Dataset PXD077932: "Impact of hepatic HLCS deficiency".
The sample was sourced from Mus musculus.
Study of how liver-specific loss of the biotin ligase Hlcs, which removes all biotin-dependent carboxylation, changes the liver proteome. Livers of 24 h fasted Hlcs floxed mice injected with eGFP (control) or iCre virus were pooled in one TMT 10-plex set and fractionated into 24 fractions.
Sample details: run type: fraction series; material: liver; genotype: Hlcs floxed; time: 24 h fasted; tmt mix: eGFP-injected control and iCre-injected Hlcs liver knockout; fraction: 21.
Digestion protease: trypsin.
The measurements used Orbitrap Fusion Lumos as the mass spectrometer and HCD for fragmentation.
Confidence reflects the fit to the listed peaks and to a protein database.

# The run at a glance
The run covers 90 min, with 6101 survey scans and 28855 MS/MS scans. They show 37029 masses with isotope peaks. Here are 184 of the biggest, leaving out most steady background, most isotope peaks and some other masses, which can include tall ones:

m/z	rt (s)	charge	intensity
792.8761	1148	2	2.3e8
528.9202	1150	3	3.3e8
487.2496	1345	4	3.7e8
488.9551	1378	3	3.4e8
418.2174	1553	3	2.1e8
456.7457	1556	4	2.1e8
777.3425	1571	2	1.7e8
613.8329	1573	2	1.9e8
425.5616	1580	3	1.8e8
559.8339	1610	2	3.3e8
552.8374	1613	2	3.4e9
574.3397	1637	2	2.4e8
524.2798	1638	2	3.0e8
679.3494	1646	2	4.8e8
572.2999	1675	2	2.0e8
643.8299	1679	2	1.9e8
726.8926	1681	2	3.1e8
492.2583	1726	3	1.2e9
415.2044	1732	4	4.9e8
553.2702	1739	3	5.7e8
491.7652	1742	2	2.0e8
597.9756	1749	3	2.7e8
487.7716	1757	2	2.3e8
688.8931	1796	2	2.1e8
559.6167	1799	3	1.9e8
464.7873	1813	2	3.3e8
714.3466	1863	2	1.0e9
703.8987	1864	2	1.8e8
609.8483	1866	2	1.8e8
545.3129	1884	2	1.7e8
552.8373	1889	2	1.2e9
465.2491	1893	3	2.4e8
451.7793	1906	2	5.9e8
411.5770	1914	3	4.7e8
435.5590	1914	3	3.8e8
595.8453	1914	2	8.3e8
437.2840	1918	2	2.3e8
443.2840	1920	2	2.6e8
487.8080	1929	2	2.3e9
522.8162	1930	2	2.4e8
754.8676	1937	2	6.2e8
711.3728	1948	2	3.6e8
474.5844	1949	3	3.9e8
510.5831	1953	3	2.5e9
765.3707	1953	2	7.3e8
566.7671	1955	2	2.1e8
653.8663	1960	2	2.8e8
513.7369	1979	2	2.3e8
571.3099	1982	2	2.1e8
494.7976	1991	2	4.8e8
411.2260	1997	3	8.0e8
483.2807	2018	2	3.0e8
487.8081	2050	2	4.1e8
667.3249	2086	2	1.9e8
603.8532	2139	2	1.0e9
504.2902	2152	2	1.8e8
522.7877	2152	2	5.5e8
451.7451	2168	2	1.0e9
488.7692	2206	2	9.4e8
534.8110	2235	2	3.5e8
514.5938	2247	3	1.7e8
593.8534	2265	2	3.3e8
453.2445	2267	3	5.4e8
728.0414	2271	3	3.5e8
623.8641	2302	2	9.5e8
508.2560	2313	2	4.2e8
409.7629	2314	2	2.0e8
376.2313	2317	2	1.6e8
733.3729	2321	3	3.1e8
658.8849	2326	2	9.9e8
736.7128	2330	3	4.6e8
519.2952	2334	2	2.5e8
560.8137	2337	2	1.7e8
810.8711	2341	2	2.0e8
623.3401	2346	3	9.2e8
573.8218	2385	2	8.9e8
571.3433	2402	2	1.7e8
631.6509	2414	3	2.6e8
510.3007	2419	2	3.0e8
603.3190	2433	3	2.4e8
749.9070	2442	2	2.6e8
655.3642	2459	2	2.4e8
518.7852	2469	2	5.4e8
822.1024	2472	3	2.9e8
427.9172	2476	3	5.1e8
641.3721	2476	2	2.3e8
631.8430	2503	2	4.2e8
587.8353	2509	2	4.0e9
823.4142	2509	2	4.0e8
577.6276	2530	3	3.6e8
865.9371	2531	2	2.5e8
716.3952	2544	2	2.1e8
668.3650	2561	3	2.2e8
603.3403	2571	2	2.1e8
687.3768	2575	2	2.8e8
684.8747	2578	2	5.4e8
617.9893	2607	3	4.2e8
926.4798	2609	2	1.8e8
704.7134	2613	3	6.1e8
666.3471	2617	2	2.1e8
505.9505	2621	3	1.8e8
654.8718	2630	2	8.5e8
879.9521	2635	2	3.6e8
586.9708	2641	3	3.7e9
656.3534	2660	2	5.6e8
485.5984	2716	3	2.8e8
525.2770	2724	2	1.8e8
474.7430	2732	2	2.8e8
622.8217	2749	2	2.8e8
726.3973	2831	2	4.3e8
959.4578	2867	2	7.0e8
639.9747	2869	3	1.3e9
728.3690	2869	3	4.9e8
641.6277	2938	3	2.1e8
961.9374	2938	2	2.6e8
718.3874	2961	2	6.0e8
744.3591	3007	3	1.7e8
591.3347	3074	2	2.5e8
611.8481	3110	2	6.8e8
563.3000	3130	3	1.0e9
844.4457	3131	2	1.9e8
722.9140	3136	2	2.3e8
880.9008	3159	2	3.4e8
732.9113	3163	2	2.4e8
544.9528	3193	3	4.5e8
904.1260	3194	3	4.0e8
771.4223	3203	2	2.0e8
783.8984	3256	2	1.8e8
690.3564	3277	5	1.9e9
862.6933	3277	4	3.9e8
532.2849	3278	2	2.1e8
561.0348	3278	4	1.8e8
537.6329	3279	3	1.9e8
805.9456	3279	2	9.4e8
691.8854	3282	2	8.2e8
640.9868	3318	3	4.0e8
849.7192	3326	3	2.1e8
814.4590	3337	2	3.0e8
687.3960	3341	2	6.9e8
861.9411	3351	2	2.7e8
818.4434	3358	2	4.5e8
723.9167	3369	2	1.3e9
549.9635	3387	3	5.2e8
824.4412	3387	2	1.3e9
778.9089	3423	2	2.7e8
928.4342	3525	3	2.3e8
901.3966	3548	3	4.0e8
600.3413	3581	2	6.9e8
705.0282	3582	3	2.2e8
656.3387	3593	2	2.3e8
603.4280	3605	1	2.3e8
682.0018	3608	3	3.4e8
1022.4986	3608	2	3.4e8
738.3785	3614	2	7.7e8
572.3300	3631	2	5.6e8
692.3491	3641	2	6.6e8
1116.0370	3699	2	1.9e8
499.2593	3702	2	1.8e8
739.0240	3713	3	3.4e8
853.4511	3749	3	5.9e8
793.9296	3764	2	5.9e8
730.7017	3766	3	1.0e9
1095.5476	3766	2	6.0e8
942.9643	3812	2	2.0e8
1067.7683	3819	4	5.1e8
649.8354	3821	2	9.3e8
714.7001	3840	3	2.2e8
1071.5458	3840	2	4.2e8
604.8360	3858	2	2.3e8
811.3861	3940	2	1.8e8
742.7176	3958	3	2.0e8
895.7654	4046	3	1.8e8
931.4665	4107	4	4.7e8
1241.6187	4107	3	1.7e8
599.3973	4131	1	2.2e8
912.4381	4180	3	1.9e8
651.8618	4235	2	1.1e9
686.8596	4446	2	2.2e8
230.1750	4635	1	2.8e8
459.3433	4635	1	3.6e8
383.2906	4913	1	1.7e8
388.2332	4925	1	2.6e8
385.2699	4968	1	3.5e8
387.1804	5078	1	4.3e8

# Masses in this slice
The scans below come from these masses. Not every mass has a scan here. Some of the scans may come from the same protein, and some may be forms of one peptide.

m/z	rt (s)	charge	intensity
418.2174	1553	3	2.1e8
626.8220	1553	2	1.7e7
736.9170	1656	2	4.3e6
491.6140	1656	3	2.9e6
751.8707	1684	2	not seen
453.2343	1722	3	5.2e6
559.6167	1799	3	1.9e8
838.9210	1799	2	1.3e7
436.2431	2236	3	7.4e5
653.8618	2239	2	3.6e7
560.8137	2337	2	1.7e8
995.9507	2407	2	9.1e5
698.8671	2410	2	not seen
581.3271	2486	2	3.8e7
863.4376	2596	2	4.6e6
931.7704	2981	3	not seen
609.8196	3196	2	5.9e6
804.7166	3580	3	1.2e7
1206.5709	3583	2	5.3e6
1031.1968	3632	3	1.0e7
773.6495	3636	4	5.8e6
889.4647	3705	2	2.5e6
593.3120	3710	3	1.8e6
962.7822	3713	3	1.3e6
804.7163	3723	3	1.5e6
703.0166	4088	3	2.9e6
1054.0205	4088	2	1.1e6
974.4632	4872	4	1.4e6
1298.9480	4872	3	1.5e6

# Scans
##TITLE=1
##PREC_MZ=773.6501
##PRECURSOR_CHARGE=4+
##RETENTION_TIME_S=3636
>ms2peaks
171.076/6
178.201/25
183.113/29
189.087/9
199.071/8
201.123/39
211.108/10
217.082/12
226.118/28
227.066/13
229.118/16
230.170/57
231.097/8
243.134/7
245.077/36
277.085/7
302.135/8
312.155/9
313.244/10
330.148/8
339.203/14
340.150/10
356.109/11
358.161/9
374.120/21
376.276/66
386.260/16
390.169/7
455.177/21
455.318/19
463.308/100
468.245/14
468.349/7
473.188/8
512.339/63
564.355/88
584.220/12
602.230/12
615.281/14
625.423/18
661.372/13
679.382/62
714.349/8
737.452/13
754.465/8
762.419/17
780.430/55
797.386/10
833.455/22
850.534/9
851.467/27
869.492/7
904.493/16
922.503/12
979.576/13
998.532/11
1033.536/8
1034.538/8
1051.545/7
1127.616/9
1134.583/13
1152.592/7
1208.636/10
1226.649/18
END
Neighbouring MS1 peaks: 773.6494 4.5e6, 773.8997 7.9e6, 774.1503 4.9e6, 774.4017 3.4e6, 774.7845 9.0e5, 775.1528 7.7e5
Ions assigned: 376.276 = y1 +K(tmt); 463.308 = y2 +S; 564.355 = y3 +T; 679.382 = y4 +D; 780.430 = y5 +T; 851.467 = y6 +A; 922.503 = y7 +A; 1051.545 = y8 +E; 1152.592 = y9 +T; 229.118 = b2 +EV; 358.161 = b3 +E; 473.188 = b4 +D; 602.230 = b5 +E; 1226.649 = b9; 661.372 = y4-H2O; 762.419 = y5-H2O; 833.455 = y6-H2O; 904.493 = y7-H2O; 1033.536 = y8-H2O; 1134.583 = y9-H2O; 211.108 = b2-H2O; 340.150 = b3-H2O; 455.177 = b4-H2O; 584.220 = b5-H2O; 1208.636 = b9-H2O; 201.123 = a2; 171.076 = TS-H2O internal; 189.087 = TS internal; 199.071 = TD-H2O internal; 217.082 = TD internal; 226.118 = PQ internal; 227.066 = ED-H2O internal; 231.097 = TE internal; 243.134 = EL internal; 245.077 = ED internal; 277.085 = EM(ox) internal; 302.135 = TEA internal; 339.203 = PQL internal; 356.109 = EDE-H2O internal; 374.120 = EDE internal; 390.169 = LEM(ox) internal; 455.318 = PK(tmt) internal; 468.245 = PQLE internal; 512.339 = GPK(tmt) internal; 615.281 = PQLEM(ox) internal; 625.423 = LGPK(tmt) internal; 714.349 = PQLEM(ox)V internal; 230.170 = tag ion; 1034.538 = y8-H2O isotope
Putative peptide: EVEDELGPK(tmt)PQLEM(ox)VTEAATDTSK(tmt)
Estimated confidence: probable
Alternatives: EVEDELGPK(tmt)P(ox)QLEMVTEAATDTSK(tmt) (unlikely)
From: Lon protease homolog, mitochondrial (Lonp1, Q8CGK3)

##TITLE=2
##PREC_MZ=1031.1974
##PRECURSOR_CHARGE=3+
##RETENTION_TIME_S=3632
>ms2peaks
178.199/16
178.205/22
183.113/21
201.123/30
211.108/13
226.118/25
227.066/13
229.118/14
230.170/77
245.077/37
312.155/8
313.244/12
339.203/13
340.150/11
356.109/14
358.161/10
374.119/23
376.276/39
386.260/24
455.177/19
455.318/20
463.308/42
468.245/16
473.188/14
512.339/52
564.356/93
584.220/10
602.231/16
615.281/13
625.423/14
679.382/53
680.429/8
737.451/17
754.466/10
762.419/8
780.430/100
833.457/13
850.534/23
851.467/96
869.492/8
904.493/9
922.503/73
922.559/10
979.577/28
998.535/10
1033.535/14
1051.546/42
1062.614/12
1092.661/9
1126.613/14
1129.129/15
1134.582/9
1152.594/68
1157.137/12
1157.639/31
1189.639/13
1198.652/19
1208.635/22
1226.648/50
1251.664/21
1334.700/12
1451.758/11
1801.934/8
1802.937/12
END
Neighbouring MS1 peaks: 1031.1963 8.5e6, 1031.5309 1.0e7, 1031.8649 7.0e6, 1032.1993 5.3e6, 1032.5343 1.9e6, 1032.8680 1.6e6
The same neutral mass as scan 1, in a different charge state and at about the same time. The peaks in common include scan 1's y2, y3, y4, y5, y6, y7, y8 and y9.
Ions assigned: 376.276 = y1 +K(tmt); 463.308 = y2 +S; 564.356 = y3 +T; 679.382 = y4 +D; 780.430 = y5 +T; 851.467 = y6 +A; 922.503 = y7 +A; 1051.546 = y8 +E; 1152.594 = y9 +T; 1251.664 = y10 +V; 229.118 = b2 +EV; 358.161 = b3 +E; 473.188 = b4 +D; 602.231 = b5 +E; 1226.648 = b9; 1451.758 = b11 +PQ; 762.419 = y5-H2O; 833.457 = y6-H2O; 904.493 = y7-H2O; 1033.535 = y8-H2O; 1134.582 = y9-H2O; 1334.700 = y11-CH4SO; 1801.934 = y15-CH4SO; 211.108 = b2-H2O; 340.150 = b3-H2O; 455.177 = b4-H2O; 584.220 = b5-H2O; 1208.635 = b9-H2O; 201.123 = a2; 1198.652 = a9; 226.118 = PQ internal; 227.066 = ED-H2O internal; 245.077 = ED internal; 339.203 = PQL internal; 356.109 = EDE-H2O internal; 374.119 = EDE internal; 455.318 = PK(tmt) internal; 468.245 = PQLE internal; 512.339 = GPK(tmt) internal; 615.281 = PQLEM(ox) internal; 625.423 = LGPK(tmt) internal; 680.429 = PK(tmt)PQ internal; 922.559 = PK(tmt)PQLE internal; 230.170 = tag ion; 1802.937 = y15-CH4SO isotope
Putative peptide: EVEDELGPK(tmt)PQLEM(ox)VTEAATDTSK(tmt)
Estimated confidence: confident
From: Lon protease homolog, mitochondrial (Lonp1, Q8CGK3)

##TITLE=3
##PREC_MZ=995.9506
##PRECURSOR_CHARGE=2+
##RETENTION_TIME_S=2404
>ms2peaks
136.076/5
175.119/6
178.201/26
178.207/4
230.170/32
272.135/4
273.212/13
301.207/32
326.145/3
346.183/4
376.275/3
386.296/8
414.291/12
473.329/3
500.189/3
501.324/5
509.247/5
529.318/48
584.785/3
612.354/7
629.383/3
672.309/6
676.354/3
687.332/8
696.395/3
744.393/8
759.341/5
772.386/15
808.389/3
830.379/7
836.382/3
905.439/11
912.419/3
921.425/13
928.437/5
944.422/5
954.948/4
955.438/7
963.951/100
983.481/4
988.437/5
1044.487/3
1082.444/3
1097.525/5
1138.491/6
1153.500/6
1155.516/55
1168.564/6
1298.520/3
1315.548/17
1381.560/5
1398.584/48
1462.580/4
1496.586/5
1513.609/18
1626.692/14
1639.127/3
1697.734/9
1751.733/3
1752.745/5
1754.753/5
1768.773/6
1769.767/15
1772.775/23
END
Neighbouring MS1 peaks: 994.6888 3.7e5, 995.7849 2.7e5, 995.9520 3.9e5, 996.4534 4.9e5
Ions assigned: 175.119 = y1 +R; 346.183 = y3 +GN; 509.247 = y4 +Y; 672.309 = y5 +Y; 759.341 = y6 +S; 830.379 = y7 +A; 944.422 = y8 +N; 1155.516 = y10 +PN; 1315.548 = y11 +C(cam); 1462.580 = y12 +M(ox); 301.207 = b1 +(tmt)-A; 414.291 = b2 +I; 529.318 = b3 +D; 676.354 = b4 +M(ox); 836.382 = b5 +C(cam); 272.135 = y2-NH3; 1138.491 = y10-NH3; 1298.520 = y11-NH3; 1398.584 = y12-CH4SO; 1513.609 = y13-CH4SO; 1626.692 = y14-CH4SO; 612.354 = b4-CH4SO; 772.386 = b5-CH4SO; 983.481 = b7-CH4SO; 1097.525 = b8-CH4SO; 1168.564 = b9-CH4SO; 273.212 = a1; 386.296 = a2; 501.324 = a3; 808.389 = a5; 963.951 = p-CH4SO++; 326.145 = PNN internal; 136.076 = immonium Y; 230.170 = tag ion
Putative peptide: (tmt)-AIDM(ox)C(cam)PNNASYYGNR
Estimated confidence: confident
From: DnaJ homolog subfamily C member 7 (Dnajc7, Q9QYI3)

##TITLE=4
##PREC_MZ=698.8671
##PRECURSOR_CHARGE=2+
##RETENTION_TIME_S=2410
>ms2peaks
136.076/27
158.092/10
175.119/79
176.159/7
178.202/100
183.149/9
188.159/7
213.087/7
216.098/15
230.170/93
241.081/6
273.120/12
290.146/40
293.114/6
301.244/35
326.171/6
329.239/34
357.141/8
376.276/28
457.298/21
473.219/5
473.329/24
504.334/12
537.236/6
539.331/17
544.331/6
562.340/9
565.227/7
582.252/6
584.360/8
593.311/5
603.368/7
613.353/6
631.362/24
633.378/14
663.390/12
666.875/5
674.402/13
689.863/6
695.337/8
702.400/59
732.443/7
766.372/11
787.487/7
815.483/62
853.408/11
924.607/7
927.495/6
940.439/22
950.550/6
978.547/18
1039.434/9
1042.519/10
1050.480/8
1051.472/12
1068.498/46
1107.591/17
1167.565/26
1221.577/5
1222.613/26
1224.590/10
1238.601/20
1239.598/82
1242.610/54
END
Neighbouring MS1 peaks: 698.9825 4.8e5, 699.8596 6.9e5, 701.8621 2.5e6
Ions assigned: 175.119 = y1 +R; 290.146 = y2 +D; 582.252 = y4 +YE; 695.337 = y5 +L; 766.372 = y6 +A; 853.408 = y7 +S; 940.439 = y8 +S; 1068.498 = y9 +Q; 329.239 = b1 +(tmt)-V; 457.298 = b2 +Q; 544.331 = b3 +S; 631.362 = b4 +S; 702.400 = b5 +A; 815.483 = b6 +L; 978.547 = b7 +Y; 1107.591 = b8 +E; 1222.613 = b9 +D; 158.092 = y1-NH3; 273.120 = y2-NH3; 565.227 = y4-NH3; 1050.480 = y9-H2O; 1051.472 = y9-NH3; 613.353 = b4-H2O; 301.244 = a1; 603.368 = a4; 674.402 = a5; 787.487 = a6; 950.550 = a7; 689.863 = p-H2O++; 216.098 = QS internal; 293.114 = YE internal; 136.076 = immonium Y; 230.170 = tag ion
Putative peptide: (tmt)-VQSSALYEDR
Estimated confidence: confident
From: Argininosuccinate synthase (Ass1, P16460)

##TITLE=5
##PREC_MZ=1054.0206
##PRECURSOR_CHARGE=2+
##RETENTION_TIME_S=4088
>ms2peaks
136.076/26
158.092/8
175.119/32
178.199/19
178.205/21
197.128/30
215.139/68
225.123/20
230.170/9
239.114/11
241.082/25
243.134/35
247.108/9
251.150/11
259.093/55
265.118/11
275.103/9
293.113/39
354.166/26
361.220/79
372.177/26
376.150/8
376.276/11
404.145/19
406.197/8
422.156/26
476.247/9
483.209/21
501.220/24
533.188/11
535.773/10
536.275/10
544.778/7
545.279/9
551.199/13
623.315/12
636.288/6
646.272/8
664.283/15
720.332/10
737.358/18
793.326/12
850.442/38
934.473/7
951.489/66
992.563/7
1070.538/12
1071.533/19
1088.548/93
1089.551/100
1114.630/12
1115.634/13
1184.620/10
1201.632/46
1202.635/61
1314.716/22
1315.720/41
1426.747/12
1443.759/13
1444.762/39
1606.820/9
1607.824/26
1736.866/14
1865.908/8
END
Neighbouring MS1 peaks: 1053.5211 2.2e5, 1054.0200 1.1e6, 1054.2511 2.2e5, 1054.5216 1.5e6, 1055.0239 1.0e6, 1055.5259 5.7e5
Ions assigned: 175.119 = y1 +R; 361.220 = y3 +SV; 476.247 = y4 +D; 623.315 = y5 +F; 737.358 = y6 +N; 850.442 = y7 +L; 951.489 = y8 +T; 1088.548 = y9 +H; 544.778 = y9++; 1201.632 = y10 +L; 1314.716 = y11 +L; 1443.759 = y12 +E; 1606.820 = y13 +Y; 243.134 = b2 +EI; 372.177 = b3 +E; 501.220 = b4 +E; 664.283 = b5 +Y; 793.326 = b6 +E; 158.092 = y1-NH3; 720.332 = y6-NH3; 1070.538 = y9-H2O; 535.773 = y9-H2O++; 225.123 = b2-H2O; 354.166 = b3-H2O; 483.209 = b4-H2O; 646.272 = b5-H2O; 215.139 = a2; 636.288 = a5; 239.114 = HT internal; 241.082 = EE-H2O internal; 251.150 = LH internal; 259.093 = EE internal; 265.118 = EY-CO internal; 275.103 = EY-H2O internal; 293.113 = EY internal; 404.145 = EEY-H2O internal; 406.197 = YEL internal; 422.156 = EEY internal; 551.199 = EEYE internal; 136.076 = immonium Y; 536.275 = y9-H2O++ isotope; 545.279 = y9++ isotope; 1089.551 = y9 isotope; 1202.635 = y10 isotope
Putative peptide: EIEEYELLHTLNFDSVR
Estimated confidence: confident
From: Phospholipid-transporting ATPase 11C (Atp11c, Q9QZW0)

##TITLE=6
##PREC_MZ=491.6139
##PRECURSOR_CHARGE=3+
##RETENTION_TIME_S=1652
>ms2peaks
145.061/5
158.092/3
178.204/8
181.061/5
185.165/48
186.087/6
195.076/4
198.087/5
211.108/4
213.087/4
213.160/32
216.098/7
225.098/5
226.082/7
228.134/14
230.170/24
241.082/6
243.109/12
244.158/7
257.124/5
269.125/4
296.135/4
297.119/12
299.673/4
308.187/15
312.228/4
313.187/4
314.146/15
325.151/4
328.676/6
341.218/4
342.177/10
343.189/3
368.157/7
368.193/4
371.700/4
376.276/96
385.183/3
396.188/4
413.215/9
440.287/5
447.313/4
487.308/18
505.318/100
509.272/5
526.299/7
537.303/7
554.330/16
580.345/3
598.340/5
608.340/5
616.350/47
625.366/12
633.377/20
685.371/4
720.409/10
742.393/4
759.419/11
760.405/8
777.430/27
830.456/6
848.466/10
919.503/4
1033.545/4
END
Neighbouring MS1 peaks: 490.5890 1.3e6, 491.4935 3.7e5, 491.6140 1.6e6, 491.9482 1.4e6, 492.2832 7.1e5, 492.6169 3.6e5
Ions assigned: 376.276 = y1 +K(tmt); 505.318 = y2 +E; 633.377 = y3 +Q; 720.409 = y4 +S; 777.430 = y5 +G; 848.466 = y6 +A; 919.503 = y7 +A; 1033.545 = y8 +N; 213.160 = b2 +VL; 312.228 = b3 +V; 440.287 = b4 +Q; 554.330 = b5 +N; 625.366 = b6 +A; 487.308 = y2-H2O; 244.158 = y2-H2O++; 616.350 = y3-NH3; 308.187 = y3-H2O++; 759.419 = y5-H2O; 760.405 = y5-NH3; 830.456 = y6-H2O; 537.303 = b5-NH3; 608.340 = b6-NH3; 185.165 = a2; 145.061 = GS internal; 158.092 = NA-CO internal; 186.087 = NA internal; 198.087 = SQ-H2O internal; 216.098 = SQ internal; 228.134 = VQ internal; 243.109 = QN internal; 257.124 = NAA internal; 314.146 = QNA internal; 341.218 = LVQ internal; 342.177 = VQN internal; 385.183 = QNAA internal; 413.215 = VQNA internal; 230.170 = tag ion
Putative peptide: VLVQNAAGSQEK(tmt)
Estimated confidence: confident
From: Talin-1 (Tln1, P26039)

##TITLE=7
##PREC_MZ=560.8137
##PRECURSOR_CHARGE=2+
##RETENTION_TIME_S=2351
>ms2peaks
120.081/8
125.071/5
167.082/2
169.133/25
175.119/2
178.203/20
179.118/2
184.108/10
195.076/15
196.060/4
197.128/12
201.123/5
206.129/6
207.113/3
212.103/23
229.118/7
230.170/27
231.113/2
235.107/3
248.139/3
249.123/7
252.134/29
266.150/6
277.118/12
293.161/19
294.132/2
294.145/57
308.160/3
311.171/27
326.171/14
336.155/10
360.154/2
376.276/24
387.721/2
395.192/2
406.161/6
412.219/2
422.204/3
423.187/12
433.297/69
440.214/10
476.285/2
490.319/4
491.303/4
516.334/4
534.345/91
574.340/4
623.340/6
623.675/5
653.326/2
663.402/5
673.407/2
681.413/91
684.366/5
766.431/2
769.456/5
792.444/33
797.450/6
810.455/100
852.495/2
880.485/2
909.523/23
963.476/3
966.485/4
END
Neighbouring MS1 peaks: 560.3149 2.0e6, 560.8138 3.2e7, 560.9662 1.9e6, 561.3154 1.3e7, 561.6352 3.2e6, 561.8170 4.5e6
Ions assigned: 376.276 = y1 +K(tmt); 433.297 = y2 +G; 534.345 = y3 +T; 681.413 = y4 +F; 810.455 = y5 +E; 909.523 = y6 +V; 212.103 = b2 +NP; 311.171 = b3 +V; 440.214 = b4 +E; 516.334 = y3-H2O; 663.402 = y4-H2O; 792.444 = y5-H2O; 195.076 = b2-NH3; 293.161 = b3-H2O; 294.145 = b3-NH3; 422.204 = b4-H2O; 423.187 = b4-NH3; 184.108 = a2; 412.219 = a4; 169.133 = PV-CO internal; 197.128 = PV internal; 201.123 = VE-CO internal; 229.118 = VE internal; 231.113 = FT-H2O internal; 249.123 = FT internal; 277.118 = EF internal; 308.160 = PVE-H2O internal; 326.171 = PVE internal; 120.081 = immonium F; 230.170 = tag ion
Putative peptide: NPVEFTGK(tmt)
Estimated confidence: confident
From: Flavin-containing monooxygenase 5 (Fmo5, P97872)

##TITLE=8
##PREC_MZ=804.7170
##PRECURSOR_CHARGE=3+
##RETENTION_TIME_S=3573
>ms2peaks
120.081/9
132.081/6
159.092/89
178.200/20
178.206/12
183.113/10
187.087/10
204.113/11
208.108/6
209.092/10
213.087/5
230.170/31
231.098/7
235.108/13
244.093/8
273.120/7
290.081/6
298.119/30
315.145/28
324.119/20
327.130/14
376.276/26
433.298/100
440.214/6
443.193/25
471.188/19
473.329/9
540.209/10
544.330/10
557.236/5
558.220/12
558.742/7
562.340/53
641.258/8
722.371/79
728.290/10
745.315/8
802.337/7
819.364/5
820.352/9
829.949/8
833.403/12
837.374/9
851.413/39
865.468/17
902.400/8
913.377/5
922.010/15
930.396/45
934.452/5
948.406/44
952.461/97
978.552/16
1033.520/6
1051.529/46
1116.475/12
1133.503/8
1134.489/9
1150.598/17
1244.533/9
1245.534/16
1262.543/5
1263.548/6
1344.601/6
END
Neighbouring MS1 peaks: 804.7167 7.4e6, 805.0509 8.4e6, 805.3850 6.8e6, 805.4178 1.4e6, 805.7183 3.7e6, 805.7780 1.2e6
Ions assigned: 376.276 = y1 +K(tmt); 433.298 = y2 +G; 562.340 = y3 +E; 722.371 = y4 +C(cam); 851.413 = y5 +E; 952.461 = y6 +T; 1051.529 = y7 +V; 1150.598 = y8 +V; 820.352 = b8; 948.406 = b9 +Q; 1134.489 = b10 +W; 1262.543 = b11 +Q; 544.330 = y3-H2O; 833.403 = y5-H2O; 934.452 = y6-H2O; 1033.520 = y7-H2O; 208.108 = b2-H2O; 209.092 = b2-NH3; 324.119 = b3-NH3; 471.188 = b4-NH3; 557.236 = b5-H2O; 558.220 = b5-NH3; 745.315 = b7-H2O; 802.337 = b8-H2O; 930.396 = b9-H2O; 1116.475 = b10-H2O; 1244.533 = b11-H2O; 213.087 = PD internal; 231.098 = TE internal; 235.108 = FS internal; 273.120 = SGQ internal; 290.081 = EC(cam) internal; 315.145 = QW internal; 120.081 = immonium F; 159.092 = immonium W; 230.170 = tag ion; 1263.548 = b11 isotope
Putative peptide: QPDFSTSGQWQVVTEC(cam)EGK(tmt)
Estimated confidence: confident
From: Flavin-containing monooxygenase 5 (Fmo5, P97872)

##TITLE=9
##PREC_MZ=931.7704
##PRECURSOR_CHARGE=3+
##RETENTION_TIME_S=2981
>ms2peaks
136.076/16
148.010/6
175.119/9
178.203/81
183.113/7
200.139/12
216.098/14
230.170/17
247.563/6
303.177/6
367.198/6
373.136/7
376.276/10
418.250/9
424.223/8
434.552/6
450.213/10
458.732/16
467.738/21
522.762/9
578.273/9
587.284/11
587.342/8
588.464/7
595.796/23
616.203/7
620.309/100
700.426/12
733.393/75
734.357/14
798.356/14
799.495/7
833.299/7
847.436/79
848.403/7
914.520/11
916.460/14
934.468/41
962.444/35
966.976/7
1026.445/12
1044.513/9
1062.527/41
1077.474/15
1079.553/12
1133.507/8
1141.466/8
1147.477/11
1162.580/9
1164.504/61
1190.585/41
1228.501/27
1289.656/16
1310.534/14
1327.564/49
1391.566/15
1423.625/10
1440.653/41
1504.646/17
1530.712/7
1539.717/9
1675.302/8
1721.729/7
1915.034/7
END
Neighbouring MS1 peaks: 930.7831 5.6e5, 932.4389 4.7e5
Ions assigned: 175.119 = y1 +R; 303.177 = y2 +Q; 450.213 = y3 +M(ox); 578.273 = y4 +Q; 798.356 = y6 +GY; 1026.445 = y8 +NN; 1141.466 = y9 +D; 1228.501 = y10 +S; 1391.566 = y11 +Y; 1504.646 = y12 +L; 418.250 = b2 +(tmt)-TS; 620.309 = b4 +SD; 733.393 = b5 +L; 847.436 = b6 +N; 934.468 = b7 +S; 1062.527 = b8 +Q; 1190.585 = b9 +Q; 1289.656 = b10 +V; 734.357 = y6-CH4SO; 848.403 = y7-CH4SO; 962.444 = y8-CH4SO; 1077.474 = y9-CH4SO; 1164.504 = y10-CH4SO; 1327.564 = y11-CH4SO; 1440.653 = y12-CH4SO; 1539.717 = y13-CH4SO; 916.460 = b7-H2O; 1044.513 = b8-H2O; 216.098 = SQ internal; 136.076 = immonium Y; 230.170 = tag ion
Putative peptide: (tmt)-TSSDLNSQQVLYSDNNGYQM(ox)QR
Estimated confidence: confident
From: Epididymis-specific alpha-mannosidase (Man2b2, O54782)

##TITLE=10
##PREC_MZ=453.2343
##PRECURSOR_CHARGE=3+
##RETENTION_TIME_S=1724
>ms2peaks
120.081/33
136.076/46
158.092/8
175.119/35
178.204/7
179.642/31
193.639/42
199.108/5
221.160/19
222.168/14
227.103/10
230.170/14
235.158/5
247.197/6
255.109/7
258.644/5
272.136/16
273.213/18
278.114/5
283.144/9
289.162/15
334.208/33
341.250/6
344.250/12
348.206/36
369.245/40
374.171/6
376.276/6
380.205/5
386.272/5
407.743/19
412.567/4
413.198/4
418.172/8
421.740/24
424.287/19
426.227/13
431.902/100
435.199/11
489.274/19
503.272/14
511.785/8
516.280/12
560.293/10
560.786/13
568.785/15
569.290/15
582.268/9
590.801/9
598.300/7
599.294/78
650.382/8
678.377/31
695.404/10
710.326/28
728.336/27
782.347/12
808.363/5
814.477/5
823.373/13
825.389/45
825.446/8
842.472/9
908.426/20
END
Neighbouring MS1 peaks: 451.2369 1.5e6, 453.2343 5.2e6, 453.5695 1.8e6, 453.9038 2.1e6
Ions assigned: 175.119 = y1 +R; 289.162 = y2 +N; 599.294 = y4 +FY; 728.336 = y5 +E; 825.389 = y6 +P; 413.198 = y6++; 386.272 = b1 +(tmt)-R; 193.639 = b1++; 380.205 = b4++ +M(ox)PE; 158.092 = y1-NH3; 272.136 = y2-NH3; 435.199 = y3-NH3; 582.268 = y4-NH3; 710.326 = y5-H2O; 808.363 = y6-NH3; 908.426 = y7-CH4SO; 516.280 = b2-NH3; 258.644 = b2-NH3++; 695.404 = b4-CH4SO; 842.472 = b5-CH4SO; 431.902 = p-CH4SO+++; 374.171 = PEF internal; 120.081 = immonium F; 136.076 = immonium Y; 230.170 = tag ion
Putative peptide: (tmt)-RM(ox)PEFYNR
Estimated confidence: confident
From: Argininosuccinate synthase (Ass1, P16460)

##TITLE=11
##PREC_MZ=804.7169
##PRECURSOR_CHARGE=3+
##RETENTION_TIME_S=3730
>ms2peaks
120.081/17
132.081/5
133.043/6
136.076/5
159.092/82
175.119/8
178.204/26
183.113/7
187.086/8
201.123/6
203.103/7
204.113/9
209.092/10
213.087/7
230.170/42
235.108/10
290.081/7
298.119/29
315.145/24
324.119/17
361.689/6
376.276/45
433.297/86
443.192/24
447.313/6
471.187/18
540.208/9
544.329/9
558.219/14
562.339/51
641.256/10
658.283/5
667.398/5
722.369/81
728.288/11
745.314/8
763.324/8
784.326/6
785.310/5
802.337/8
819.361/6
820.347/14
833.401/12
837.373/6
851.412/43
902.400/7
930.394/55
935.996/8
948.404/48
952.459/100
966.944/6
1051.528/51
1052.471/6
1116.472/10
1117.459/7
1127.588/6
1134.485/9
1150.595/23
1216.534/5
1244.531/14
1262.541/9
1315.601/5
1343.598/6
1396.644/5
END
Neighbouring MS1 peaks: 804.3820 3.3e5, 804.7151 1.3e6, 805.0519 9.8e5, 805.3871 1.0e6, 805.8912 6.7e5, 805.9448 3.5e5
Same precursor as scan 8, but 3 min later. The peaks in common include that scan's y1, y2, y3, y4, y5, y6, y7 and y8.
Ions assigned: 376.276 = y1 +K(tmt); 433.297 = y2 +G; 562.339 = y3 +E; 722.369 = y4 +C(cam); 361.689 = y4++; 851.412 = y5 +E; 952.459 = y6 +T; 1051.528 = y7 +V; 1150.595 = y8 +V; 763.324 = b7; 820.347 = b8 +G; 948.404 = b9 +Q; 1134.485 = b10 +W; 1262.541 = b11 +Q; 544.329 = y3-H2O; 833.401 = y5-H2O; 209.092 = b2-NH3; 324.119 = b3-NH3; 471.187 = b4-NH3; 558.219 = b5-NH3; 658.283 = b6-H2O; 745.314 = b7-H2O; 802.337 = b8-H2O; 930.394 = b9-H2O; 1116.472 = b10-H2O; 1117.459 = b10-NH3; 1244.531 = b11-H2O; 1343.598 = b12-H2O; 183.113 = VT-H2O internal; 201.123 = VT internal; 213.087 = PD internal; 235.108 = FS internal; 290.081 = EC(cam) internal; 315.145 = QW internal; 120.081 = immonium F; 133.043 = immonium C(cam); 159.092 = immonium W; 230.170 = tag ion
Putative peptide: QPDFSTSGQWQVVTEC(cam)EGK(tmt)
Estimated confidence: confident
From: Flavin-containing monooxygenase 5 (Fmo5, P97872)

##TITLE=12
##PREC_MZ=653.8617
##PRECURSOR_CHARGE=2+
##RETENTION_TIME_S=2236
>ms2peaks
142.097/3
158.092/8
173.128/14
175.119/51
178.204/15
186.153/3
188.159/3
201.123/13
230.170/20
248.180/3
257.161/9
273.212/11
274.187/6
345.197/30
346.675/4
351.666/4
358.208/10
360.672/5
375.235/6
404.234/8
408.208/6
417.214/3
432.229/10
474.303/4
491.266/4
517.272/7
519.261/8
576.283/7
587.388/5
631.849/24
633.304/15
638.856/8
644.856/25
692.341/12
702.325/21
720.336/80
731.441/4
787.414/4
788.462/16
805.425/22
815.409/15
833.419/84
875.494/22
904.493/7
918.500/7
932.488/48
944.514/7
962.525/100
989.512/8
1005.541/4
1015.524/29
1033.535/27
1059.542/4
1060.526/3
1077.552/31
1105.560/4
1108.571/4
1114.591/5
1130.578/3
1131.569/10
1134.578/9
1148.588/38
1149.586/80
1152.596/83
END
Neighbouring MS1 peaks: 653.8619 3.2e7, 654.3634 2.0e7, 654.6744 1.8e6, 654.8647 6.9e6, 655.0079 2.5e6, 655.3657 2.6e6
Ions assigned: 175.119 = y1 +R; 274.187 = y2 +V; 375.235 = y3 +T; 474.303 = y4 +V; 587.388 = y5 +L; 731.441 = y7 +GS; 788.462 = y8 +G; 875.494 = y9 +S; 962.525 = y10 +S; 345.197 = b1 +(tmt)-D; 432.229 = b2 +S; 519.261 = b3 +S; 576.283 = b4 +G; 633.304 = b5 +G; 720.336 = b6 +S; 833.419 = b7 +L; 932.488 = b8 +V; 1033.535 = b9 +T; 158.092 = y1-NH3; 257.161 = y2-NH3; 358.208 = y3-NH3; 944.514 = y10-H2O; 702.325 = b6-H2O; 815.409 = b7-H2O; 1015.524 = b9-H2O; 1114.591 = b10-H2O; 404.234 = a2; 491.266 = a3; 692.341 = a6; 805.425 = a7; 904.493 = a8; 1005.541 = a9; 644.856 = p-H2O++; 173.128 = SL-CO internal; 201.123 = SL internal; 230.170 = tag ion
Putative peptide: (tmt)-DSSGGSLVTVR
Estimated confidence: confident
From: Flavin-containing monooxygenase 5 (Fmo5, P97872)

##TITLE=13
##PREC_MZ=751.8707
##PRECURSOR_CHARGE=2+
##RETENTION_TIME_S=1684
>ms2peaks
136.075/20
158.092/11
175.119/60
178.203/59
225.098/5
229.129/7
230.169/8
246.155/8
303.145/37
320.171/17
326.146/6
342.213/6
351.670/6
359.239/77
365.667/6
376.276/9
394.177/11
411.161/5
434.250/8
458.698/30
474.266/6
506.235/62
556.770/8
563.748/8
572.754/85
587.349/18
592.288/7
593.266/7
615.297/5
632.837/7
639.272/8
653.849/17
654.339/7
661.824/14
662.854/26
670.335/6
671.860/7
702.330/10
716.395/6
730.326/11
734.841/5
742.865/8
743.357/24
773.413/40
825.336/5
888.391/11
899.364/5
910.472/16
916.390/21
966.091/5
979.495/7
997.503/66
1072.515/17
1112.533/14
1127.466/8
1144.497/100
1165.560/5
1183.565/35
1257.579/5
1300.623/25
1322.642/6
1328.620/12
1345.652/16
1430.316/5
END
Ions assigned: 175.119 = y1 +R; 246.155 = y2 +A; 359.239 = y3 +L; 474.266 = y4 +D; 587.349 = y5 +L; 716.395 = y6 +E; 773.413 = y7 +G; 910.472 = y8 +H; 997.503 = y9 +S; 1112.533 = y10 +D; 556.770 = y10++; 1183.565 = y11 +A; 592.288 = y11++; 670.335 = y12++ +R; 320.171 = b2 +YR; 506.235 = b4 +AD; 593.266 = b5 +S; 730.326 = b6 +H; 365.667 = b6++; 394.177 = b7++ +G; 916.390 = b8 +E; 458.698 = b8++; 1144.497 = b10 +LD; 572.754 = b10++; 1257.579 = b11 +L; 1328.620 = b12 +A; 158.092 = y1-NH3; 229.129 = y2-NH3; 342.213 = y3-NH3; 979.495 = y9-H2O; 1165.560 = y11-H2O; 1322.642 = y12-NH3; 661.824 = y12-NH3++; 303.145 = b2-NH3; 899.364 = b8-NH3; 1127.466 = b10-NH3; 563.748 = b10-H2O++; 702.330 = a6; 888.391 = a8; 1300.623 = a12; 742.865 = p-H2O++; 743.357 = p-NH3++; 225.098 = SH internal; 411.161 = ADSH internal; 136.075 = immonium Y
Putative peptide: YRADSHGELDLAR
Estimated confidence: confident
From: Acyl-coenzyme A thioesterase 1 (Acot1, O55137) (or a close relative)

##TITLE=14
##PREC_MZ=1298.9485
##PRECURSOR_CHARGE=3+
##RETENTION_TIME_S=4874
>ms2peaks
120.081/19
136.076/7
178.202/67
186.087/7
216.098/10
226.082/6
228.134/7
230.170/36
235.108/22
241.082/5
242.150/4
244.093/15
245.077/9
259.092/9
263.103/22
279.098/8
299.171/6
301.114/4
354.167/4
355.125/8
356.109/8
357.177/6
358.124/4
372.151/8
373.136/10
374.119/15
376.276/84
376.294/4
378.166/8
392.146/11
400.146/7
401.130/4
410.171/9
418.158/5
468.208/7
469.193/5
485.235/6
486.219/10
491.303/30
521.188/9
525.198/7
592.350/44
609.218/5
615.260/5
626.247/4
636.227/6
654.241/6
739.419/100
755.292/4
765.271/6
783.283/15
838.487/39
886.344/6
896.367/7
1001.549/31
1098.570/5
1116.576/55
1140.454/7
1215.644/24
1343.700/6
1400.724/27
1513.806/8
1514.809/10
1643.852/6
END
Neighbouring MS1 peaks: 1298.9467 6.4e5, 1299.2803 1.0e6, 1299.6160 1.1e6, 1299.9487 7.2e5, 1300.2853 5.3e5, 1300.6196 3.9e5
Ions assigned: 376.276 = y1 +K(tmt); 491.303 = y2 +D; 592.350 = y3 +T; 739.419 = y4 +F; 838.487 = y5 +V; 1001.549 = y6 +Y; 1116.576 = y7 +D; 1215.644 = y8 +V; 1343.700 = y9 +Q; 1400.724 = y10 +G; 1513.806 = y11 +L; 263.103 = b2 +DF; 410.171 = b3 +F; 525.198 = b4 +D; 654.241 = b5 +E; 783.283 = b6 +E; 896.367 = b7 +I; 1098.570 = y7-H2O; 636.227 = b5-H2O; 765.271 = b6-H2O; 235.108 = a2; 626.247 = a5; 755.292 = a6; 186.087 = GQ internal; 216.098 = NT internal; 226.082 = NE-H2O internal; 228.134 = IN internal; 241.082 = EE-H2O internal; 242.150 = GAL internal; 244.093 = NE internal; 245.077 = DE internal; 259.092 = EE internal; 279.098 = DY internal; 299.171 = LGQ internal; 301.114 = NEG internal; 355.125 = NEE-H2O internal; 356.109 = DEE-H2O internal; 357.177 = EIN internal; 372.151 = NEGA internal; 373.136 = NEE internal; 374.119 = DEE internal; 378.166 = VDY internal; 392.146 = FDE internal; 418.158 = NTSD internal; 486.219 = EEIN internal; 521.188 = FDEE internal; 120.081 = immonium F; 136.076 = immonium Y; 230.170 = tag ion; 1514.809 = y11 isotope
Putative peptide: DFFDEEINEGALVNTSDLNEELGQVDYVFTDK(tmt)
Estimated confidence: confident
From: Phospholipid-transporting ATPase 11C (Atp11c, Q9QZW0)

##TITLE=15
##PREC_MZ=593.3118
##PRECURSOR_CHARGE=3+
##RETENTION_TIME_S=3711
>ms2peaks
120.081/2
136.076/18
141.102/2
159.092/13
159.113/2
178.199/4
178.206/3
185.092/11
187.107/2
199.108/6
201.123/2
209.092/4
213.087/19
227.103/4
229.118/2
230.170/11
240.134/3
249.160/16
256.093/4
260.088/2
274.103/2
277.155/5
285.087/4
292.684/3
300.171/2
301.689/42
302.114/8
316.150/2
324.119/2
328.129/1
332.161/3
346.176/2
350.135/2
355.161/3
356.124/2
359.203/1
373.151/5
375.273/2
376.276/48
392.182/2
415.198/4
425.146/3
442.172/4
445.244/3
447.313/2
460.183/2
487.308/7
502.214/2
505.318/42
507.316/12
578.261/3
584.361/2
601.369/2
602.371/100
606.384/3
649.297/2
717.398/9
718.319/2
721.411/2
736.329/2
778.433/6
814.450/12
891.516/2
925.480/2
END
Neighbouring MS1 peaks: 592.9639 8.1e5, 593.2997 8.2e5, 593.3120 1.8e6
Ions assigned: 376.276 = y1 +K(tmt); 507.316 = y2 +M; 606.384 = y3 +V; 721.411 = y4 +D; 778.433 = y5 +G; 891.516 = y6 +L; 260.088 = b3 +DGS; 502.214 = b5 +LE; 355.161 = b4-H2O; 230.170 = tag ion
Putative peptide: DGSLEVTGQLGDVMK(tmt)
Estimated confidence: confident
From: Lon protease homolog, mitochondrial (Lonp1, Q8CGK3)

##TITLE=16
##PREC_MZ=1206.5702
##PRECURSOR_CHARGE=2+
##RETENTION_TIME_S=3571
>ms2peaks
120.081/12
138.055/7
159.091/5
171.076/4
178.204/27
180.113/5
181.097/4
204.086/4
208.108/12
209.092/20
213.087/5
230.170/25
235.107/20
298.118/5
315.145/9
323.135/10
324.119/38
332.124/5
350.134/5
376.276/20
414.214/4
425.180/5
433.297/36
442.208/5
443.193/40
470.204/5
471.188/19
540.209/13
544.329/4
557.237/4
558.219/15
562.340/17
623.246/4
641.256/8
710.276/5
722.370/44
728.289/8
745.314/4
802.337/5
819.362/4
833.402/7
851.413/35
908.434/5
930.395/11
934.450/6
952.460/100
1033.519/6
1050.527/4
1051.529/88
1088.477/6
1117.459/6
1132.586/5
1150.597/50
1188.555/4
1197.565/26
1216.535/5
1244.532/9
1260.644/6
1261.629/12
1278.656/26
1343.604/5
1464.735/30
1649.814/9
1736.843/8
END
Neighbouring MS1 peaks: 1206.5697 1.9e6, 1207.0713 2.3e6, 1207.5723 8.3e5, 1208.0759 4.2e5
The same neutral mass as scan 11, at another charge, but 3 min earlier. Shared peaks include that scan's y1, y2, y3, y4, y5, y6, y7 and y8.
Ions assigned: 376.276 = y1 +K(tmt); 433.297 = y2 +G; 562.340 = y3 +E; 722.370 = y4 +C(cam); 851.413 = y5 +E; 952.460 = y6 +T; 1051.529 = y7 +V; 1150.597 = y8 +V; 1278.656 = y9 +Q; 1464.735 = y10 +W; 1649.814 = y12 +GQ; 1736.843 = y13 +S; 544.329 = y3-H2O; 833.402 = y5-H2O; 934.450 = y6-H2O; 1033.519 = y7-H2O; 1132.586 = y8-H2O; 1260.644 = y9-H2O; 1261.629 = y9-NH3; 208.108 = b2-H2O; 209.092 = b2-NH3; 323.135 = b3-H2O; 324.119 = b3-NH3; 470.204 = b4-H2O; 471.188 = b4-NH3; 557.237 = b5-H2O; 558.219 = b5-NH3; 745.314 = b7-H2O; 802.337 = b8-H2O; 930.395 = b9-H2O; 1117.459 = b10-NH3; 1244.532 = b11-H2O; 1343.604 = b12-H2O; 1197.565 = p-H2O++; 213.087 = PD internal; 235.107 = FS internal; 315.145 = QW internal; 332.124 = DFS-H2O internal; 350.134 = DFS internal; 414.214 = WQV internal; 120.081 = immonium F; 159.091 = immonium W; 230.170 = tag ion
Putative peptide: QPDFSTSGQWQVVTEC(cam)EGK(tmt)
Estimated confidence: confident
From: Flavin-containing monooxygenase 5 (Fmo5, P97872)

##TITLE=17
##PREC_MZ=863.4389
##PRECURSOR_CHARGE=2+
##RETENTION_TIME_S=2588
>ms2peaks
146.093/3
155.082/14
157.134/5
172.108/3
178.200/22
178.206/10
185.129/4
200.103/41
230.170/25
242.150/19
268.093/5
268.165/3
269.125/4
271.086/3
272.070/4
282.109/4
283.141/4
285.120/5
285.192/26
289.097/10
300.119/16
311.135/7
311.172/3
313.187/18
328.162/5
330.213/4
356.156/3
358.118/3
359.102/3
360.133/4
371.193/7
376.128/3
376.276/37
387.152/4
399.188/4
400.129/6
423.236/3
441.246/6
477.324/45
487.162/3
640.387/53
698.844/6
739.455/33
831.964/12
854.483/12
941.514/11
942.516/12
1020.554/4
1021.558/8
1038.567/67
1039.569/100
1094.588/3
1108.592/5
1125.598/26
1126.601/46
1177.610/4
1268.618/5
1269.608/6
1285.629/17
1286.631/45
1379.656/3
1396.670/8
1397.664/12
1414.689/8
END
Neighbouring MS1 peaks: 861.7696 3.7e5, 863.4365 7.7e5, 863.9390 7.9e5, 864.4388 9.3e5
Ions assigned: 376.276 = y1 +K(tmt); 477.324 = y2 +T; 640.387 = y3 +Y; 739.455 = y4 +V; 854.483 = y5 +D; 941.514 = y6 +S; 1038.567 = y7 +P; 1125.598 = y8 +S; 1285.629 = y9 +C(cam); 200.103 = b3 +AGA; 313.187 = b4 +L; 441.246 = b5 +Q; 1020.554 = y7-H2O; 1396.670 = y10-NH3; 423.236 = b5-H2O; 172.108 = a3; 285.192 = a4; 157.134 = AL-CO internal; 185.129 = AL internal; 242.150 = LQ internal; 282.109 = PSD-H2O internal; 289.097 = QC(cam) internal; 300.119 = PSD internal; 358.118 = QC(cam)S-H2O internal; 376.128 = QC(cam)S internal; 387.152 = SPSD internal; 399.188 = PSDV internal; 230.170 = tag ion; 942.516 = y6 isotope; 1397.664 = y10-NH3 isotope
Putative peptide: AGALQC(cam)SPSDVYTK(tmt)
Estimated confidence: confident
From: Talin-1 (Tln1, P26039)

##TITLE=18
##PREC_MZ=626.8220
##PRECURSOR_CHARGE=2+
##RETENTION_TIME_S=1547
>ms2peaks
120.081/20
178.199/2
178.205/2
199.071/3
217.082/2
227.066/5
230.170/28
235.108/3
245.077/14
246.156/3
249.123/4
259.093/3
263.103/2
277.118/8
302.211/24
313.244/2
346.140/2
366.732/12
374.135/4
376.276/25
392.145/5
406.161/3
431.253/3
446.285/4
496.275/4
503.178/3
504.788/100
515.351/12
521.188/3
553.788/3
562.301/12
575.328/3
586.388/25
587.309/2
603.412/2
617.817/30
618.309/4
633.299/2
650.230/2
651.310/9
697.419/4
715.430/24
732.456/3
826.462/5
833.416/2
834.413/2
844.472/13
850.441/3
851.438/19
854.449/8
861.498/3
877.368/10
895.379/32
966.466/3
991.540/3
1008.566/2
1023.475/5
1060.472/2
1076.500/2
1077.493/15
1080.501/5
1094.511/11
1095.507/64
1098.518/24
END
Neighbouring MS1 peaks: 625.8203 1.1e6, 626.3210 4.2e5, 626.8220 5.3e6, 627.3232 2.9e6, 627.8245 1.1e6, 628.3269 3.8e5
Ions assigned: 376.276 = y1 +K(tmt); 603.412 = y3 +AR; 732.456 = y4 +E; 366.732 = y4++; 861.498 = y5 +E; 431.253 = y5++; 1008.566 = y6 +F; 504.788 = y6++; 562.301 = y7++ +D; 245.077 = b2 +ED; 392.145 = b3 +F; 521.188 = b4 +E; 650.230 = b5 +E; 877.368 = b7 +AR; 515.351 = y2-NH3; 586.388 = y3-NH3; 715.430 = y4-NH3; 844.472 = y5-NH3; 991.540 = y6-NH3; 496.275 = y6-NH3++; 553.788 = y7-NH3++; 227.066 = b2-H2O; 374.135 = b3-H2O; 503.178 = b4-H2O; 217.082 = a2; 617.817 = p-H2O++; 618.309 = p-NH3++; 235.108 = DF-CO internal; 249.123 = FE-CO internal; 259.093 = EE internal; 263.103 = DF internal; 277.118 = FE internal; 406.161 = FEE internal; 120.081 = immonium F; 230.170 = tag ion
Putative peptide: EDFEEARK(tmt)
Estimated confidence: confident
From: Argininosuccinate synthase (Ass1, P16460)

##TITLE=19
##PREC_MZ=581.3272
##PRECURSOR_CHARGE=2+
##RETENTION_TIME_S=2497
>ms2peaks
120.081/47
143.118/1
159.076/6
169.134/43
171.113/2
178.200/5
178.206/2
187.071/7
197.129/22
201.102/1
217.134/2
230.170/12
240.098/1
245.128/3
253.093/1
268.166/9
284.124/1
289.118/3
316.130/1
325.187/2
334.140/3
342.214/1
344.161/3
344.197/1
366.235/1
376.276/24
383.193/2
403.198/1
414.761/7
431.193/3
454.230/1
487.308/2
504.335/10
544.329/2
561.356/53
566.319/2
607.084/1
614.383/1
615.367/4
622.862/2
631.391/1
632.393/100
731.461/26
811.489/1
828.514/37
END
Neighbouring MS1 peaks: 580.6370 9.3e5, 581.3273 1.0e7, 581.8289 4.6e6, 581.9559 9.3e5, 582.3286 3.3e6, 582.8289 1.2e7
Ions assigned: 376.276 = y1 +K(tmt); 504.335 = y2 +Q; 561.356 = y3 +G; 632.393 = y4 +A; 731.461 = y5 +V; 366.235 = y5++; 828.514 = y6 +P; 414.761 = y6++; 187.071 = b2 +DA; 334.140 = b3 +F; 431.193 = b4 +P; 487.308 = y2-NH3; 544.329 = y3-NH3; 614.383 = y4-H2O; 615.367 = y4-NH3; 811.489 = y6-NH3; 316.130 = b3-H2O; 159.076 = a2; 403.198 = a4; 143.118 = VA-CO internal; 169.134 = PV-CO internal; 171.113 = VA internal; 197.129 = PV internal; 217.134 = FP-CO internal; 245.128 = FP internal; 268.166 = PVA internal; 325.187 = PVAG internal; 344.197 = FPV internal; 120.081 = immonium F; 230.170 = tag ion
Putative peptide: DAFPVAGQK(tmt)
Estimated confidence: confident
From: UV excision repair protein RAD23 homolog B (Rad23b, P54728) (or a close relative)

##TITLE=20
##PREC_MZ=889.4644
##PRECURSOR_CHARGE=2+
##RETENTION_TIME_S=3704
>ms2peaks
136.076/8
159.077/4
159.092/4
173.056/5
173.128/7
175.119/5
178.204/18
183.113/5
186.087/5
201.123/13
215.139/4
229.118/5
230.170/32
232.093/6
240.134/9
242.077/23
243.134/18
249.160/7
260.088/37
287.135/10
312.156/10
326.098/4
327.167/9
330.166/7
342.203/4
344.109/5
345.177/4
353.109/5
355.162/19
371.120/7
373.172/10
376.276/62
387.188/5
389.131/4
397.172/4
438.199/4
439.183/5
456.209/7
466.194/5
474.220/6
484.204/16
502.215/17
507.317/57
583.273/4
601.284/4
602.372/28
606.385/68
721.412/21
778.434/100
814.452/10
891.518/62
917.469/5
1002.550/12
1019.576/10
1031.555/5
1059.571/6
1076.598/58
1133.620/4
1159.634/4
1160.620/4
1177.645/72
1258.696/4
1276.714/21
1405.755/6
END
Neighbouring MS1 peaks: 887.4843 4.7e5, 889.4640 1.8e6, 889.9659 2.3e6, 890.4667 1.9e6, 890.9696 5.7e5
The same neutral mass as scan 15, at another charge and at about the same time. The peaks in common include scan 15's b3, b5, y1, y2, y3, y4, y5 and y6.
Ions assigned: 376.276 = y1 +K(tmt); 507.317 = y2 +M; 606.385 = y3 +V; 721.412 = y4 +D; 778.434 = y5 +G; 891.518 = y6 +L; 1019.576 = y7 +Q; 1076.598 = y8 +G; 1177.645 = y9 +T; 1276.714 = y10 +V; 1405.755 = y11 +E; 173.056 = b2 +DG; 260.088 = b3 +S; 373.172 = b4 +L; 502.215 = b5 +E; 601.284 = b6 +V; 1002.550 = y7-NH3; 1059.571 = y8-NH3; 1159.634 = y9-H2O; 1160.620 = y9-NH3; 1258.696 = y10-H2O; 242.077 = b3-H2O; 355.162 = b4-H2O; 484.204 = b5-H2O; 583.273 = b6-H2O; 232.093 = a3; 345.177 = a4; 474.220 = a5; 159.077 = TG internal; 173.128 = SL-CO internal; 183.113 = SL-H2O internal; 186.087 = GQ internal; 201.123 = SL internal; 215.139 = LE-CO internal; 229.118 = EV internal; 243.134 = LE internal; 287.135 = TGQ internal; 312.156 = SLE-H2O internal; 330.166 = SLE internal; 342.203 = LEV internal; 387.188 = GSLE internal; 230.170 = tag ion
Putative peptide: DGSLEVTGQLGDVMK(tmt)
Estimated confidence: confident
From: Lon protease homolog, mitochondrial (Lonp1, Q8CGK3)

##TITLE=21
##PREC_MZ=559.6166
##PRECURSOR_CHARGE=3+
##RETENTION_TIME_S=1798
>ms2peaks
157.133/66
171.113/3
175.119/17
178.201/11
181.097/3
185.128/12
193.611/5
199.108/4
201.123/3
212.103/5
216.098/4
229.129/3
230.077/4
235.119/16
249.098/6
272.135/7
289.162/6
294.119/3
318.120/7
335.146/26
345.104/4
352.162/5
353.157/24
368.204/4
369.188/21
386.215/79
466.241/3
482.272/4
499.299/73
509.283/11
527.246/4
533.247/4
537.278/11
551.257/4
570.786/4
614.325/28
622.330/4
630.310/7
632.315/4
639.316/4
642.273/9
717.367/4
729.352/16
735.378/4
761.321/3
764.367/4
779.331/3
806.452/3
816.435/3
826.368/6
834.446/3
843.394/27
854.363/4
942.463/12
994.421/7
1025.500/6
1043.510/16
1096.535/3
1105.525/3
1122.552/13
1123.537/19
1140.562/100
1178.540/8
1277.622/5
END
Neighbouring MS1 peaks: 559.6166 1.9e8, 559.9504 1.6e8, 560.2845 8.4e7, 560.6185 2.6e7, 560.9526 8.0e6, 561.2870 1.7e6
Ions assigned: 175.119 = y1 +R; 289.162 = y2 +N; 386.215 = y3 +P; 193.611 = y3++; 499.299 = y4 +L; 614.325 = y5 +D; 729.352 = y6 +D; 843.394 = y7 +N; 942.463 = y8 +V; 1043.510 = y9 +T; 1140.562 = y10 +P; 570.786 = y10++; 1277.622 = y11 +H; 639.316 = y11++; 185.128 = b2 +AL; 537.278 = b5 +SQH; 735.378 = b7 +PT; 834.446 = b8 +V; 1178.540 = b11 +NDD; 272.135 = y2-NH3; 368.204 = y3-H2O; 369.188 = y3-NH3; 482.272 = y4-NH3; 826.368 = y7-NH3; 1025.500 = y9-H2O; 1122.552 = y10-H2O; 1123.537 = y10-NH3; 630.310 = y11-H2O++; 717.367 = b7-H2O; 816.435 = b8-H2O; 157.133 = a2; 509.283 = a5; 806.452 = a8; 171.113 = PT-CO internal; 181.097 = PT-H2O internal; 199.108 = PT internal; 201.123 = LS internal; 212.103 = PN internal; 216.098 = SQ internal; 230.077 = ND internal; 235.119 = HP internal; 335.146 = SQH-H2O internal; 345.104 = NDD internal; 353.157 = SQH internal; 466.241 = LSQH internal; 527.246 = PTVND internal; 642.273 = PTVNDD internal
Putative peptide: ALSQHPTVNDDLPNR
Estimated confidence: confident
From: Flavin-containing monooxygenase 5 (Fmo5, P97872)

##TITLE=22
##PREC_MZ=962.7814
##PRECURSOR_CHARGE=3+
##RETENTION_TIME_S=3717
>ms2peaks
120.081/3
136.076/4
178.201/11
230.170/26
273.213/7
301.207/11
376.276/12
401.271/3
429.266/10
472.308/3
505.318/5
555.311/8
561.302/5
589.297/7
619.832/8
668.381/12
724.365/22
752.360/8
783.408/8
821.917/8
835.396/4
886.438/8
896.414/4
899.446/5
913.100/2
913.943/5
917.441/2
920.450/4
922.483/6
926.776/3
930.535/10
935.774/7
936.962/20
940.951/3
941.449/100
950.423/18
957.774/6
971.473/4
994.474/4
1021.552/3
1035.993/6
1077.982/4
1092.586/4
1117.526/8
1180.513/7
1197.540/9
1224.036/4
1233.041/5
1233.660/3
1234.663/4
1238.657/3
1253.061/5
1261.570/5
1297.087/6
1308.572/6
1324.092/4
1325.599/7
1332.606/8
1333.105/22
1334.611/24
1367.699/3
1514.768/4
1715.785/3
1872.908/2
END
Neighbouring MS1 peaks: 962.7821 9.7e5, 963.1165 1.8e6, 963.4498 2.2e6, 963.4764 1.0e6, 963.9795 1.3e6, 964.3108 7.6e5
Ions assigned: 376.276 = y1 +K(tmt); 505.318 = y2 +E; 668.381 = y3 +Y; 783.408 = y4 +D; 555.311 = y7++ +AVR; 1238.657 = y8 +E; 619.832 = y8++; 1367.699 = y9 +E; 1514.768 = y10 +F; 821.917 = y11++ +Q; 886.438 = y12++ +E; 1872.908 = y13 +T; 936.962 = y13++; 994.474 = y14++ +D; 301.207 = b1 +(tmt)-A; 429.266 = b2 +Q; 589.297 = b3 +C(cam); 752.360 = b4 +Y; 922.483 = y5-NH3; 1021.552 = y6-NH3; 1092.586 = y7-NH3; 835.396 = b5-CH4SO; 950.423 = b6-CH4SO; 1180.513 = b8-CH4SO; 1308.572 = b9-CH4SO; 273.213 = a1; 401.271 = a2; 561.302 = a3; 724.365 = a4; 941.449 = p-CH4SO+++; 120.081 = immonium F; 136.076 = immonium Y; 230.170 = tag ion
Putative peptide: (tmt)-AQC(cam)YM(ox)DTEQFEEAVRDYEK(tmt)
Estimated confidence: confident
From: DnaJ homolog subfamily C member 7 (Dnajc7, Q9QYI3)

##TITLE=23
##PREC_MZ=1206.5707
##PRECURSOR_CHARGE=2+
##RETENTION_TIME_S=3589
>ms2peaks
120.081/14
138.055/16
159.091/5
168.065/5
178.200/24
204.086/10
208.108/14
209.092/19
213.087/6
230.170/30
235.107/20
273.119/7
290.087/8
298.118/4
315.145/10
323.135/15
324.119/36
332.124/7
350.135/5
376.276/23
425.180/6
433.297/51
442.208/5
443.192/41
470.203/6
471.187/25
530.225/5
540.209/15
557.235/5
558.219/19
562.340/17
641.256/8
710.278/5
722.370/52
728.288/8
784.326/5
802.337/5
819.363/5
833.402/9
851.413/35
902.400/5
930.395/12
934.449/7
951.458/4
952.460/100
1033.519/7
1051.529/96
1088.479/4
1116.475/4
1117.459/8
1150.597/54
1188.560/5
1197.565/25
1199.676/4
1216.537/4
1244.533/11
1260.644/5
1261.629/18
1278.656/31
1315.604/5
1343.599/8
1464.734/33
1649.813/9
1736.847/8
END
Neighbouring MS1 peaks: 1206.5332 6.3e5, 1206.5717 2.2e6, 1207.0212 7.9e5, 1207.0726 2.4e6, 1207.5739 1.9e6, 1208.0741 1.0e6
The same precursor as scan 16 and at about the same time. Shared peaks include that scan's y5, y6, y7, y8, y9, y10, y12 and y13.
Ions assigned: 376.276 = y1 +K(tmt); 433.297 = y2 +G; 562.340 = y3 +E; 722.370 = y4 +C(cam); 851.413 = y5 +E; 952.460 = y6 +T; 1051.529 = y7 +V; 1150.597 = y8 +V; 1278.656 = y9 +Q; 1464.734 = y10 +W; 1649.813 = y12 +GQ; 1736.847 = y13 +S; 833.402 = y5-H2O; 934.449 = y6-H2O; 1033.519 = y7-H2O; 1260.644 = y9-H2O; 1261.629 = y9-NH3; 208.108 = b2-H2O; 209.092 = b2-NH3; 323.135 = b3-H2O; 324.119 = b3-NH3; 470.203 = b4-H2O; 471.187 = b4-NH3; 557.235 = b5-H2O; 558.219 = b5-NH3; 802.337 = b8-H2O; 930.395 = b9-H2O; 1116.475 = b10-H2O; 1117.459 = b10-NH3; 1244.533 = b11-H2O; 1343.599 = b12-H2O; 1197.565 = p-H2O++; 213.087 = PD internal; 235.107 = FS internal; 273.119 = SGQ internal; 315.145 = QW internal; 332.124 = DFS-H2O internal; 350.135 = DFS internal; 120.081 = immonium F; 159.091 = immonium W; 230.170 = tag ion
Putative peptide: QPDFSTSGQWQVVTEC(cam)EGK(tmt)
Estimated confidence: confident
From: Flavin-containing monooxygenase 5 (Fmo5, P97872)

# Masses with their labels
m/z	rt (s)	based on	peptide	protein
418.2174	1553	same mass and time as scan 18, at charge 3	EDFEEARK(tmt)	Ass1
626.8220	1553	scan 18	EDFEEARK(tmt)	Ass1
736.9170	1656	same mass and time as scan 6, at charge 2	VLVQNAAGSQEK(tmt)	Tln1
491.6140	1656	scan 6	VLVQNAAGSQEK(tmt)	Tln1
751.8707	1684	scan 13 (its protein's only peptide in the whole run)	YRADSHGELDLAR	Acot1 (or a close relative) (rests on one peptide)
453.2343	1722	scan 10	(tmt)-RM(ox)PEFYNR	Ass1
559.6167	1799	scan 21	ALSQHPTVNDDLPNR	Fmo5
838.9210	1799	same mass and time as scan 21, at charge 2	ALSQHPTVNDDLPNR	Fmo5
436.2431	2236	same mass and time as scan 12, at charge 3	(tmt)-DSSGGSLVTVR	Fmo5
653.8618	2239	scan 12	(tmt)-DSSGGSLVTVR	Fmo5
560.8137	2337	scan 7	NPVEFTGK(tmt)	Fmo5
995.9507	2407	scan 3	(tmt)-AIDM(ox)C(cam)PNNASYYGNR	Dnajc7
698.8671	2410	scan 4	(tmt)-VQSSALYEDR	Ass1
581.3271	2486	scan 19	DAFPVAGQK(tmt)	Rad23b (or a close relative)
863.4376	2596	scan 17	AGALQC(cam)SPSDVYTK(tmt)	Tln1
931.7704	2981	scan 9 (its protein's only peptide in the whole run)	(tmt)-TSSDLNSQQVLYSDNNGYQM(ox)QR	Man2b2 (rests on one peptide)
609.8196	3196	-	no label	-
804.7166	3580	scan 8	QPDFSTSGQWQVVTEC(cam)EGK(tmt)	Fmo5
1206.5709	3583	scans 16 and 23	QPDFSTSGQWQVVTEC(cam)EGK(tmt)	Fmo5
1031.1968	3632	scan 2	EVEDELGPK(tmt)PQLEM(ox)VTEAATDTSK(tmt)	Lonp1
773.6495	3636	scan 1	EVEDELGPK(tmt)PQLEM(ox)VTEAATDTSK(tmt) (site uncertain)	Lonp1
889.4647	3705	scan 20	DGSLEVTGQLGDVMK(tmt)	Lonp1
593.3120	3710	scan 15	DGSLEVTGQLGDVMK(tmt)	Lonp1
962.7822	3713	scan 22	(tmt)-AQC(cam)YM(ox)DTEQFEEAVRDYEK(tmt)	Dnajc7
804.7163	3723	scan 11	QPDFSTSGQWQVVTEC(cam)EGK(tmt)	Fmo5
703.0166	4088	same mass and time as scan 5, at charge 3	EIEEYELLHTLNFDSVR	Atp11c
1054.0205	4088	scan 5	EIEEYELLHTLNFDSVR	Atp11c
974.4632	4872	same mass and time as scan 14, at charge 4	DFFDEEINEGALVNTSDLNEELGQVDYVFTDK(tmt)	Atp11c
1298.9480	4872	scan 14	DFFDEEINEGALVNTSDLNEELGQVDYVFTDK(tmt)	Atp11c

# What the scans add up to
- Scans 1, 2, 15 and 20: 2 peptides of Lon protease homolog, mitochondrial (Lonp1, Q8CGK3). These scans cover residues 234-257 and 786-800 of its 949 residues.
- Scans 3 and 22: 2 peptides of DnaJ homolog subfamily C member 7 (Dnajc7, Q9QYI3). These scans cover residues 54-68 and 335-353 of its 494 residues.
- Scans 4, 10 and 18: 3 peptides of Argininosuccinate synthase (Ass1, P16460). These scans cover residues 42-49, 77-86 and 146-153 of its 412 residues.
- Scans 5 and 14: 2 peptides of Phospholipid-transporting ATPase 11C (Atp11c, Q9QZW0). These scans cover residues 379-410 and 528-544 of its 1129 residues.
- Scans 6 and 17: 2 peptides of Talin-1 (Tln1, P26039). These scans cover residues 1934-1947 and 2032-2043 of its 2541 residues.
- Scans 7, 8, 11, 12, 16, 21 and 23: 4 peptides of Flavin-containing monooxygenase 5 (Fmo5, P97872). These scans cover residues 117-135, 179-186, 278-292 and 507-517 of its 533 residues.